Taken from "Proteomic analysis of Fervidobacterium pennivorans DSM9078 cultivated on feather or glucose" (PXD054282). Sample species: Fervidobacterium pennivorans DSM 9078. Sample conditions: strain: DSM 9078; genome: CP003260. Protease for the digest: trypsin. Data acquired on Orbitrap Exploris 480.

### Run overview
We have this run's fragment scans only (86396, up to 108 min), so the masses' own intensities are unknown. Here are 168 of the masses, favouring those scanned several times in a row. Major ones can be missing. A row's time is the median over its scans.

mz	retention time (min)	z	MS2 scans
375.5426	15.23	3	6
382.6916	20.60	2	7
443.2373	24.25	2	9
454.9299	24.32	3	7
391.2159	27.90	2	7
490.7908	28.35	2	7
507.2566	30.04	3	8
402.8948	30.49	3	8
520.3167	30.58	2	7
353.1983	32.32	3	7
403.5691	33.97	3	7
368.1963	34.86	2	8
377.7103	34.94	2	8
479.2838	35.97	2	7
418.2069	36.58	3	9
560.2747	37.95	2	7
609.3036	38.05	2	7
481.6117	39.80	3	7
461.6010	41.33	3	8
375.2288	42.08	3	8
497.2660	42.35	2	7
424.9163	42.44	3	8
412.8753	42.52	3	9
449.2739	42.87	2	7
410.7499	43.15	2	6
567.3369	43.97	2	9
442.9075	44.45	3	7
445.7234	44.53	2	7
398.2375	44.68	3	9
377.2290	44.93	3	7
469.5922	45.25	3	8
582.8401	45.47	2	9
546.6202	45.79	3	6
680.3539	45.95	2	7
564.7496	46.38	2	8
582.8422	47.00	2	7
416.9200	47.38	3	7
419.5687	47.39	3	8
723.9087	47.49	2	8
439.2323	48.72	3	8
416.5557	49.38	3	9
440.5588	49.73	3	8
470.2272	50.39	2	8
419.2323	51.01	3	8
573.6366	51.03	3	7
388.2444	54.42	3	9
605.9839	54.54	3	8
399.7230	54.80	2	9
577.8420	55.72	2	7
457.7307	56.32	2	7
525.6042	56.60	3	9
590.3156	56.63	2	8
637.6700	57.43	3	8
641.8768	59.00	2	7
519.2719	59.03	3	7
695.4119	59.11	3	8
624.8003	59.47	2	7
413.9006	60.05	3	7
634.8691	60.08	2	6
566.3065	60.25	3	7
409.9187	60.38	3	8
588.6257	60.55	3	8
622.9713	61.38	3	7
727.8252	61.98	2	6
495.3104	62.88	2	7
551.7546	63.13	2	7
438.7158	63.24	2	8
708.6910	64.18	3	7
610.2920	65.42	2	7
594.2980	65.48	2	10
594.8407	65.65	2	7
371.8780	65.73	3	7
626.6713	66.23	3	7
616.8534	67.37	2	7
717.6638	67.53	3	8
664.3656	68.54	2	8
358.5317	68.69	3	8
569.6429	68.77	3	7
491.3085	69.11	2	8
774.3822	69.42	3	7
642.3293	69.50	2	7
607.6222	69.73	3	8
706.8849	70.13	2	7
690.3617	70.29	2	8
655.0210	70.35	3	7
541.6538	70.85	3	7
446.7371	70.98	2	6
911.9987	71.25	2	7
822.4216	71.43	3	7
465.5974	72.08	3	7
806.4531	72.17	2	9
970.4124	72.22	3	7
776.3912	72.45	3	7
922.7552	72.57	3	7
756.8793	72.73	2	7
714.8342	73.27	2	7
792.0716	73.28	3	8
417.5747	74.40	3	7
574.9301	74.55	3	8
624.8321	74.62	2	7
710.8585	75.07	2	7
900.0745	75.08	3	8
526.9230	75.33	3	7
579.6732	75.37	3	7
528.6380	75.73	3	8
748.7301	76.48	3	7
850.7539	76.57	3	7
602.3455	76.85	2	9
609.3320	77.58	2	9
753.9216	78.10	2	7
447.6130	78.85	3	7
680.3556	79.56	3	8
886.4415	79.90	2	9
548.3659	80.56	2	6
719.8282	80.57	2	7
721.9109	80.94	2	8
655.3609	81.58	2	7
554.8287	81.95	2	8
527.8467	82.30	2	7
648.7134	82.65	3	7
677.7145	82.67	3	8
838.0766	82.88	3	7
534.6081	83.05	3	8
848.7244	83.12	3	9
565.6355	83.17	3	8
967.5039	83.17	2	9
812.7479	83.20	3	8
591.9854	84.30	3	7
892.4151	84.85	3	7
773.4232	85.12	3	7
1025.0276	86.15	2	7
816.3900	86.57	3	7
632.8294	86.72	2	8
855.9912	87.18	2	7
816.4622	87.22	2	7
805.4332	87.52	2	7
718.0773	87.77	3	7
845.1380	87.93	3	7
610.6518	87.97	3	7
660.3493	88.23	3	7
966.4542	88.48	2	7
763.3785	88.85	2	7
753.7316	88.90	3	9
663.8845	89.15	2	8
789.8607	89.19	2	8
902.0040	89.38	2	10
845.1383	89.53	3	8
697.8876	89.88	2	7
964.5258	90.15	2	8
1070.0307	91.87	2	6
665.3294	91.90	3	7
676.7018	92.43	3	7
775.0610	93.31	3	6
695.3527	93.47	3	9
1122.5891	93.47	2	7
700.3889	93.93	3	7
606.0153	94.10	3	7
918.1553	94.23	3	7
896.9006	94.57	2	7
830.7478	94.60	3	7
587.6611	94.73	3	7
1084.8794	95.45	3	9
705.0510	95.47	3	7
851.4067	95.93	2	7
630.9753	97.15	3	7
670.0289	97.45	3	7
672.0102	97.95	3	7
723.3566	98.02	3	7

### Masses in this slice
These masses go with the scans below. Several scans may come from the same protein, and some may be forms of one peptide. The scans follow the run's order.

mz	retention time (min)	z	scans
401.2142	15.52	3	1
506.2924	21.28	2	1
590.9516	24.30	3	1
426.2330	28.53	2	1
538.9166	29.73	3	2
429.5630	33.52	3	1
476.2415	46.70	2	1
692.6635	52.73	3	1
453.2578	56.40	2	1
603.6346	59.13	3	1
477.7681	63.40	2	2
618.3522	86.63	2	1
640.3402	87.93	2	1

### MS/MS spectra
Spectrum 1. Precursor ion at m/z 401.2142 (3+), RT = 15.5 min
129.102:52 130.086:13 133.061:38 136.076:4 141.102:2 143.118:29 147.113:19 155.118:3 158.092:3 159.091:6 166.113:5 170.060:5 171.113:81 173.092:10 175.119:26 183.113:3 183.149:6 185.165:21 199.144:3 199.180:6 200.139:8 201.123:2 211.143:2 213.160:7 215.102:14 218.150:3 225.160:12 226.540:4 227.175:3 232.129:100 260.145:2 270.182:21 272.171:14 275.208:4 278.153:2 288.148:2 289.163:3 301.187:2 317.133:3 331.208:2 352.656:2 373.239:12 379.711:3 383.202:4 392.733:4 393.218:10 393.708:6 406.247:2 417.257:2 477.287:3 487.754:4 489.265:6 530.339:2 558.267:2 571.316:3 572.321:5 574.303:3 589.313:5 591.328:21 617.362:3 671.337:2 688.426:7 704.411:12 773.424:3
Explained peaks: 175.119 = y1 | 200.139 = a2 | 487.754 = y8²⁺ | 289.163 = y2 | 158.092 = y1-NH3 | 773.424 = y6 | 530.339 = y4 | 417.257 = y3
Peptide call: NISNNEIKNR
Chance of being right: 0.90

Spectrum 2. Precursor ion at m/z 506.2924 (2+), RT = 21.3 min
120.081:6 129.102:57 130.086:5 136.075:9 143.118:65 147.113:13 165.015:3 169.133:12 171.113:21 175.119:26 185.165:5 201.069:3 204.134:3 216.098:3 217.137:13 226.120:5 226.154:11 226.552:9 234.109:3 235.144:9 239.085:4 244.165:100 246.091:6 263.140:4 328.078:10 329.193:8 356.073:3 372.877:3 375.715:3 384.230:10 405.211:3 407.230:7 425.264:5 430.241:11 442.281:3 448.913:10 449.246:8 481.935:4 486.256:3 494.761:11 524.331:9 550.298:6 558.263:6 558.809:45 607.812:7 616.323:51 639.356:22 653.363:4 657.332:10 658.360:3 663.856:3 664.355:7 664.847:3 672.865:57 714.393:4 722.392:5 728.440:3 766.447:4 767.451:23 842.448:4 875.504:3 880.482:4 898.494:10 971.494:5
Explained peaks: 175.119 = y1 | 767.451 = y6 | 639.356 = y5 | 217.137 = a2 | 898.494 = y7 | 384.230 = y6²⁺ | 524.331 = y4 | 425.264 = y3 | 880.482 = y7-H2O | 375.715 = y6-NH3²⁺
Peptide call: IMKDVLHR
Chance of being right: 0.99

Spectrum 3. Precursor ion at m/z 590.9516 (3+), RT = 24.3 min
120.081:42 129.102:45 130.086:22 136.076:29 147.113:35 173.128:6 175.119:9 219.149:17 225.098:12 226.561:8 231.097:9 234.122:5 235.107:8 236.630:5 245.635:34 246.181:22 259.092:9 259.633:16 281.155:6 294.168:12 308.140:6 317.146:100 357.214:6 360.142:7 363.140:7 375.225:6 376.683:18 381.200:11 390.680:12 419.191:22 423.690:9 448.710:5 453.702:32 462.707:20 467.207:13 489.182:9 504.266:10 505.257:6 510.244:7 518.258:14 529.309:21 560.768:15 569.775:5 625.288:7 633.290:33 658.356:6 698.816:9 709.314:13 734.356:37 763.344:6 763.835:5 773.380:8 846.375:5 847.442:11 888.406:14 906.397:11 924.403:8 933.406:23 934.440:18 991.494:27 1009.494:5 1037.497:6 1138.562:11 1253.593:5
Explained peaks: 317.146 = b5²⁺ | 129.102 = y1-H2O | 120.081 = F immonium | 734.356 = y6 | 147.113 = y1 | 633.290 = b5 | 453.702 = b8-H2O²⁺ | 991.494 = y9 | 419.191 = b7²⁺ | 130.086 = y1-NH3 | 246.181 = y2 | 462.707 = b8²⁺ | 259.633 = b4²⁺ | 560.768 = b10-H2O²⁺ | 518.258 = b4 | 294.168 = b2 | 390.680 = b6²⁺ | 225.098 = internal HS | 1138.562 = y10 | 847.442 = y7 | 381.200 = b3 | 906.397 = b8-H2O | 504.266 = y4 | 698.816 = b12²⁺ | 231.097 = internal TE | 259.092 = internal EE | 489.182 = internal TEEE | 924.403 = b8 | 625.288 = b11-H2O²⁺ | 360.142 = internal TEE | 510.244 = b9-H2O²⁺ | 308.140 = b5-H2O²⁺ | 357.214 = y3-H2O | 375.225 = y3 | 1037.497 = b9 | 763.344 = b13²⁺ | 1253.593 = y11 | 1009.494 = a9 | 569.775 = b10²⁺
Peptide call: RHSHDFGSITEEEVK
Chance of being right: 0.99

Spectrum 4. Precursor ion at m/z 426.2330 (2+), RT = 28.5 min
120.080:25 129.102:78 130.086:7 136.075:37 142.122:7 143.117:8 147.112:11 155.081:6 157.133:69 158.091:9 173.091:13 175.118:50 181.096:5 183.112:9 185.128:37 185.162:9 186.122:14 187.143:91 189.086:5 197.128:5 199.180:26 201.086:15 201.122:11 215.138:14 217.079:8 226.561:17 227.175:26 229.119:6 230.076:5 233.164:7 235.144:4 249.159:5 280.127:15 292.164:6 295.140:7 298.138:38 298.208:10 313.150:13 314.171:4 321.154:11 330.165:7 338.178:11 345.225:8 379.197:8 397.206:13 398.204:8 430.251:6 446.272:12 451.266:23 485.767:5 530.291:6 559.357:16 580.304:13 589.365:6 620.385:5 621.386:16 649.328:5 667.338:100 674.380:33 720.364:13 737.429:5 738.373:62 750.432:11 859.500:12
Explained peaks: 667.338 = y5 | 157.133 = a2 | 738.373 = y6 | 175.118 = y1 | 136.075 = Y immonium | 185.128 = b2 | 451.266 = y3 | 720.364 = y6-H2O | 580.304 = y4 | 321.154 = y2-NH3 | 338.178 = y2 | 158.091 = y1-NH3 | 330.165 = internal SEI | 649.328 = y5-H2O
Peptide call: LASEIYR
Chance of being right: 0.99
Probably co-isolated: TIAEGKDLTAVR, 3+, precursor 425.24. Ions: 215.138 = b2 | 345.225 = y3 | 446.272 = y4 | 559.357 = y5 | 674.380 = y6 | 859.500 = y8

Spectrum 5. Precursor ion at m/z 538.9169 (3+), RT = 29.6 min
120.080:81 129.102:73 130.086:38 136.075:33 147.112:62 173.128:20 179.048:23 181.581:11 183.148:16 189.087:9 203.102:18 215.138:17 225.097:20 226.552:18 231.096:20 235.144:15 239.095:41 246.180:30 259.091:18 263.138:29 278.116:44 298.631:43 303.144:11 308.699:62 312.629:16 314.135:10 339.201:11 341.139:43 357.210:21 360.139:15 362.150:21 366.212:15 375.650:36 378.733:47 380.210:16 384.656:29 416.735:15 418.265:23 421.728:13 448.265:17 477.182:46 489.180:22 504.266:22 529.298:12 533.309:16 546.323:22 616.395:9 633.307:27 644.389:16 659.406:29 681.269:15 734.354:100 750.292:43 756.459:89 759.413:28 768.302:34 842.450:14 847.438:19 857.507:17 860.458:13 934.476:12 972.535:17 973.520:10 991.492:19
Against scan 3, the neutral mass is about 156.10 Da lighter. The peaks in common include that scan's y1, y2, y4, y6, y7 and y9. Moved by the same mass, divided by the ion's charge: scan 3's b3 to 225.097 (b2 here), b4²⁺ to 181.581 (b3²⁺ here), b5 to 477.182 (b4 here), b5²⁺ to 239.095 (b4²⁺ here), b6²⁺ to 312.629 (b5²⁺ here).
Explained peaks: 734.354 = y6 | 120.080 = F immonium | 129.102 = y1-H2O | 147.112 = y1 | 477.182 = b4 | 341.139 = b6²⁺ | 750.292 = b7-H2O | 239.095 = b4²⁺ | 130.086 = y1-NH3 | 375.650 = b7-H2O²⁺ | 768.302 = b7 | 246.180 = y2 | 384.656 = b7²⁺ | 633.307 = y5 | 504.266 = y4 | 489.180 = internal TEEE | 357.210 = y3-H2O | 225.097 = b2 | 231.096 = internal TE | 991.492 = y9 | 847.438 = y7 | 259.091 = internal EE | 203.102 = internal TE-CO | 215.138 = internal IT | 312.629 = b5²⁺ | 681.269 = b6 | 360.139 = internal TEE | 934.476 = y8 | 181.581 = b3²⁺
Peptide call: HSHDFGSITEEEVK
Chance of being right: 0.99

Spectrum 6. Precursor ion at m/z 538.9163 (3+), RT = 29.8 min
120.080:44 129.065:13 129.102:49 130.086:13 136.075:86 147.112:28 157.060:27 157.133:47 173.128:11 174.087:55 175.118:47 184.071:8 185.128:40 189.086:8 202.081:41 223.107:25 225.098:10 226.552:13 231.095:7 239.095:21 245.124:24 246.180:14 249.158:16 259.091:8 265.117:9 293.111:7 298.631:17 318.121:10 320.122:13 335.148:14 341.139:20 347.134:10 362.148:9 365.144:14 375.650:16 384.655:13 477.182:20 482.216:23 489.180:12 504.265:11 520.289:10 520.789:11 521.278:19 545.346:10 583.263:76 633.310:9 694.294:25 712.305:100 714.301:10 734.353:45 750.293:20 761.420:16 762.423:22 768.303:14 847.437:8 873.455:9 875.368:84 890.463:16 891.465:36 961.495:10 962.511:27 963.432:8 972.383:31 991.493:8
The same precursor as scan 5 and at about the same time. The peaks in common include that scan's b7²⁺, y1, y2, y4, y5, y6, y7 and y9.
Explained peaks: 129.102 = y1-H2O | 734.353 = y6 | 120.080 = F immonium | 147.112 = y1 | 239.095 = b4²⁺ | 341.139 = b6²⁺ | 750.293 = b7-H2O | 477.182 = b4 | 375.650 = b7-H2O²⁺ | 768.303 = b7 | 246.180 = y2 | 320.122 = internal DFG | 384.655 = b7²⁺ | 130.086 = y1-NH3 | 489.180 = internal TEEE | 504.265 = y4 | 225.098 = b2 | 633.310 = y5 | 847.437 = y7 | 991.493 = y9
Peptide call: HSHDFGSITEEEVK
Chance of being right: 0.99

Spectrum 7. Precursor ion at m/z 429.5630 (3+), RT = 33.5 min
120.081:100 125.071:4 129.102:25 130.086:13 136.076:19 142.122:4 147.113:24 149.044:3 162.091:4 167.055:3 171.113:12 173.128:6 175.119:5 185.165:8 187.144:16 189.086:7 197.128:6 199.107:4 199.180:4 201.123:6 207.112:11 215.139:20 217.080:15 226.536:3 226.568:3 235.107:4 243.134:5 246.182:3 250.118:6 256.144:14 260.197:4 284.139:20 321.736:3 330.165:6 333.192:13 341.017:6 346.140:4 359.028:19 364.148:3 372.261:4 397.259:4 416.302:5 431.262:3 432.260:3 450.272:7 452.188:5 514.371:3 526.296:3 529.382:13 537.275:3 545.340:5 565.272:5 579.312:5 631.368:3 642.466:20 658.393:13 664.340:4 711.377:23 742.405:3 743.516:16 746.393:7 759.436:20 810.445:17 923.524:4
Explained peaks: 120.081 = F immonium | 129.102 = y1-H2O | 147.113 = y1 | 711.377 = y6 | 810.445 = y7 | 130.086 = y1-NH3 | 207.112 = a2 | 330.165 = internal SEI | 452.188 = internal GQEH | 260.197 = y2 | 346.140 = b3-H2O | 235.107 = b2 | 923.524 = y8 | 397.259 = y3 | 526.296 = y4 | 364.148 = b3
Peptide call: FSEIVGQEHIK
Chance of being right: 0.99

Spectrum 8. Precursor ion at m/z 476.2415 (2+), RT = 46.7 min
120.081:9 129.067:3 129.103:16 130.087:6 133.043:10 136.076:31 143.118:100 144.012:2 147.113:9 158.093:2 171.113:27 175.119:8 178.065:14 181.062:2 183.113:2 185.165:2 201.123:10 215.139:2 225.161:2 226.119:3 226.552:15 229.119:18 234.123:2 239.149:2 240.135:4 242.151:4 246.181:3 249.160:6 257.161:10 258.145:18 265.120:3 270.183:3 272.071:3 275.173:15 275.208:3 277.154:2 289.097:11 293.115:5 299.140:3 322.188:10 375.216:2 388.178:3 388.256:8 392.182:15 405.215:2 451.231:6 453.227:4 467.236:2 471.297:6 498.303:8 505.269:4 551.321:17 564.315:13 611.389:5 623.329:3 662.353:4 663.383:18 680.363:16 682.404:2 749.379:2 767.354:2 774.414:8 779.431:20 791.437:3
Explained peaks: 663.383 = y5 | 564.315 = y4 | 289.097 = b2 | 133.043 = a1 | 322.188 = y2 | 120.081 = F immonium | 175.119 = y1 | 774.414 = y6-NH3 | 451.231 = y3 | 272.071 = b2-NH3 | 791.437 = y6 | 158.093 = y1-NH3 | 467.236 = parent-H2O²⁺
Peptide call: C(+57.02)QVLEFR
Chance of being right: 0.99
Probably co-isolated: GIVEYIQK, 2+, precursor 475.27. Ions: 147.113 = y1 | 171.113 = b2 | 270.183 = b3 | 275.173 = y2 | 388.256 = y3 | 551.321 = y4 | 680.363 = y5 | 779.431 = y6

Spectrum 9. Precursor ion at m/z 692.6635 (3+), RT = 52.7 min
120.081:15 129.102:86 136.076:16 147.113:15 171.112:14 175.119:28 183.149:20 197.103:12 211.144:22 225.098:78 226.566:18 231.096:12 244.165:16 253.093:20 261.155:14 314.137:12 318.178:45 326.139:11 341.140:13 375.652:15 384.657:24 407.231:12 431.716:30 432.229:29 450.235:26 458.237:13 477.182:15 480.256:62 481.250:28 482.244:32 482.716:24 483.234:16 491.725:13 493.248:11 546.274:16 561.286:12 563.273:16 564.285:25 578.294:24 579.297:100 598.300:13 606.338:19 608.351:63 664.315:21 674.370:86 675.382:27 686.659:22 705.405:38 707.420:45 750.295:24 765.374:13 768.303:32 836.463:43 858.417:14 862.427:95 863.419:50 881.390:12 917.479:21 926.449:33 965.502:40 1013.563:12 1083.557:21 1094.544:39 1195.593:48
Against scan 5, the neutral mass is about 461.24 Da heavier. Recurring here: that scan's b2, b4, b6²⁺, b7 and b7²⁺. Shifted by that mass: that scan's y1 to 608.351 (y5 here), y2 to 707.420 (y6 here), y4 to 965.502 (y8 here), y5 to 1094.544 (y9 here), y6 to 1195.593 (y10 here).
Explained peaks: 225.098 = b2 | 608.351 = y5 | 480.256 = y4 | 1195.593 = y10 | 707.420 = y6 | 836.463 = y7 | 965.502 = y8 | 1094.544 = y9 | 926.449 = y16²⁺ | 768.303 = b7 | 175.119 = y1 | 384.657 = b7²⁺ | 750.295 = b7-H2O | 482.716 = b9-H2O²⁺ | 686.659 = parent-H2O³⁺ | 375.652 = b7-H2O²⁺ | 120.081 = F immonium | 477.182 = b4 | 341.140 = b6²⁺ | 491.725 = b9²⁺ | 598.300 = y10²⁺ | 881.390 = b8 | 197.103 = a2
Peptide call: HSHDFGSITEEEVKSFAR
Chance of being right: 0.99

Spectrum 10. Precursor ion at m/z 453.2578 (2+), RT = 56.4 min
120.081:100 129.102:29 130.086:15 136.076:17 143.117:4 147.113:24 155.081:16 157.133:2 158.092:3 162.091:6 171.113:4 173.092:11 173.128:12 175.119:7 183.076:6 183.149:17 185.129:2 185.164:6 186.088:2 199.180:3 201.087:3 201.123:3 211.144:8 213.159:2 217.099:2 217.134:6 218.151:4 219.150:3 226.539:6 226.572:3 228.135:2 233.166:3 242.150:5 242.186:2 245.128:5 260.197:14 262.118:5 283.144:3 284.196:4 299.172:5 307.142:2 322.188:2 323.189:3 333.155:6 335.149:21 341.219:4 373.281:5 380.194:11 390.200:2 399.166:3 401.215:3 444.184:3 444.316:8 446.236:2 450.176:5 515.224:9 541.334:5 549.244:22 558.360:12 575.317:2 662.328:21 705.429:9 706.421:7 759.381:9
Explained peaks: 120.081 = F immonium | 129.102 = y1-H2O | 147.113 = y1 | 130.086 = y1-NH3 | 260.197 = y2 | 558.360 = y5 | 173.092 = a2 | 705.429 = y6 | 515.224 = b5-H2O | 444.316 = y4 | 183.076 = b2-H2O | 333.155 = internal AFN | 299.172 = internal NAL | 262.118 = internal FN | 373.281 = y3 | 541.334 = y5-NH3 | 158.092 = internal NA-CO | 201.087 = b2 | 444.184 = b4-H2O | 185.129 = internal AL | 157.133 = internal AL-CO | 186.088 = internal NA | 242.186 = y2-H2O | 446.236 = internal FNAL
Peptide call: EAFNALLK
Chance of being right: 0.95

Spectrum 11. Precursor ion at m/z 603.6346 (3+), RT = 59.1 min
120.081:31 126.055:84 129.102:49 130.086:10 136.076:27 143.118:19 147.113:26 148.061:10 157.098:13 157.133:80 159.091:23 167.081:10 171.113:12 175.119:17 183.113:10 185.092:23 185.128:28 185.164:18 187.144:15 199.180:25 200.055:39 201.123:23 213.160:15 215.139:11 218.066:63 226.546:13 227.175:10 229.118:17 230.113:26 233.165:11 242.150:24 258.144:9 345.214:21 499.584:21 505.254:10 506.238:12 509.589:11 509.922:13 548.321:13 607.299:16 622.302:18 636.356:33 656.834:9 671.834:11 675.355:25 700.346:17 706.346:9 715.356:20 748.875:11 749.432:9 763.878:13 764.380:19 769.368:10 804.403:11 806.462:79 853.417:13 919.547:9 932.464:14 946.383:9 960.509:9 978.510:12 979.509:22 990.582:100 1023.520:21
Explained peaks: no assignments
Peptide call: not identified

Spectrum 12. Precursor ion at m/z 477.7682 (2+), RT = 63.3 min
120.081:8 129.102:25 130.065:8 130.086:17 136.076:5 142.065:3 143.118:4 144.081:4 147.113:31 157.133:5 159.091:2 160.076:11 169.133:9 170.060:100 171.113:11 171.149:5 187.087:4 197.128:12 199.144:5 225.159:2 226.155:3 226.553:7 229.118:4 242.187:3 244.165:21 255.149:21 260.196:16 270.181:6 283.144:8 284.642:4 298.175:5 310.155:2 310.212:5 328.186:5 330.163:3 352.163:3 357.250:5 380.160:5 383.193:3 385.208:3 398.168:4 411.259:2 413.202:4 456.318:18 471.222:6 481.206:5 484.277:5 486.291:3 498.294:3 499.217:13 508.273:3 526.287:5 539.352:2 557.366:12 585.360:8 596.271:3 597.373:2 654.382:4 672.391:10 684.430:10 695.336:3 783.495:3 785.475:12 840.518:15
Explained peaks: 147.113 = y1 | 129.102 = y1-H2O | 255.149 = a3 | 456.318 = y4 | 130.086 = y1-NH3 | 260.196 = y2 | 499.217 = b5 | 672.391 = y6 | 283.144 = b3 | 585.360 = y5 | 471.222 = a5 | 310.212 = internal VPL | 328.186 = y6-NH3²⁺ | 357.250 = y3 | 481.206 = b5-H2O | 654.382 = y6-H2O | 413.202 = internal SEVP | 695.336 = b7 | 242.187 = y2-H2O | 352.163 = b4-H2O
Peptide call: QPGSEVPLK
Chance of being right: 0.99

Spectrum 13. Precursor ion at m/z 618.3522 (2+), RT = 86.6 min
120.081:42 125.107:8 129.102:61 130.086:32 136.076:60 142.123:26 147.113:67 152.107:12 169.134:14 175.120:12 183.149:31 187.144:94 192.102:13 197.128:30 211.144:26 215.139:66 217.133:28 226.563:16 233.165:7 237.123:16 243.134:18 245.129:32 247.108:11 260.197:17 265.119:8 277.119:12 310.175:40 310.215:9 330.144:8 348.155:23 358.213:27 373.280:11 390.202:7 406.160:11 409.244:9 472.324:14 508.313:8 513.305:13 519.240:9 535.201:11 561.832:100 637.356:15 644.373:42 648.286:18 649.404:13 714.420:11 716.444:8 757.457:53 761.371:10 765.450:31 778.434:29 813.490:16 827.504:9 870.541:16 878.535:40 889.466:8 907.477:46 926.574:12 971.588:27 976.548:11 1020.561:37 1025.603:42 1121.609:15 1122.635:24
Explained peaks: no assignments
Peptide call: none found

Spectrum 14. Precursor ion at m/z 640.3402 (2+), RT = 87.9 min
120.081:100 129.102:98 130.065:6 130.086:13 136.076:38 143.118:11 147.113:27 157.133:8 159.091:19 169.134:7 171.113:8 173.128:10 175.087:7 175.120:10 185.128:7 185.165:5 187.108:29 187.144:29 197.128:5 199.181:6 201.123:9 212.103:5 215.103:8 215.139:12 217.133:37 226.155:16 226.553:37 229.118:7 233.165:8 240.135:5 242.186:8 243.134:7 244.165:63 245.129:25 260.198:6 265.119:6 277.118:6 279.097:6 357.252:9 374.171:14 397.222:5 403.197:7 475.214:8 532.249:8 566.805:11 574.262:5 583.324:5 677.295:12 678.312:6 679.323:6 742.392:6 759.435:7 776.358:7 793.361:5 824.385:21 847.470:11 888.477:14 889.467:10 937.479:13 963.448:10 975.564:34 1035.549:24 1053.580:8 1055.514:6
Explained peaks: 120.081 = F immonium | 129.102 = y1-H2O | 244.165 = y2 | 217.133 = a2 | 147.113 = y1 | 245.129 = b2 | 1035.549 = y8 | 159.091 = W immonium | 226.155 = y2-H2O | 374.171 = internal PFE | 888.477 = y7 | 130.086 = y1-NH3 | 677.295 = internal PFETW(+15.99) | 566.805 = y9²⁺ | 357.252 = y3 | 776.358 = internal PFETW(+15.99)V | 403.197 = internal TW(+15.99)V | 759.435 = y6
Peptide call: FPFETW(+15.99)VLPK
Chance of being right: 0.70
Other candidates: anything else 0.30

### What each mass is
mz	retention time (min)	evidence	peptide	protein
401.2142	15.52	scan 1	NISNNEIKNR	dnaX
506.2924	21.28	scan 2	IMKDVLHR	Galactose-1-phosphate uridylyltransferase (H9UAQ8)
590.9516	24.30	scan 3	RHSHDFGSITEEEVK	Galactose-1-phosphate uridylyltransferase (H9UAQ8)
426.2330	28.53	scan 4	LASEIYR	dnaX
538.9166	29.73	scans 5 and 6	HSHDFGSITEEEVK	Galactose-1-phosphate uridylyltransferase (H9UAQ8)
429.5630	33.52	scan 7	FSEIVGQEHIK	dnaX
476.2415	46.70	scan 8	C(+57.02)QVLEFR	dnaX
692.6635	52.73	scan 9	HSHDFGSITEEEVKSFAR	Galactose-1-phosphate uridylyltransferase (H9UAQ8)
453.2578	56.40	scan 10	EAFNALLK	dnaX
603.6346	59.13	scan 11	no label	-
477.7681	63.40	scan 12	QPGSEVPLK	dnaX
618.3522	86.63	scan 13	no label	-
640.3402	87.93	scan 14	FPFETW(+15.99)VLPK (uncertain)	Galactose-1-phosphate uridylyltransferase (H9UAQ8), if the peptide is right

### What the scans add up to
- Scans 1, 4, 7, 8, 10 and 12: 6 peptides of DNA polymerase III subunit gamma/tau (dnaX, H9UBJ8). These scans cover residues 13-23, 132-139, 168-184, 298-304 and 396-404 of its 538 residues.
- Scans 2, 3, 5, 6 and 9: 4 peptides of Galactose-1-phosphate uridylyltransferase (Ferpe_0462, H9UAQ8). These scans cover residues 238-264 of its 341 residues. Scan 14 may belong here too.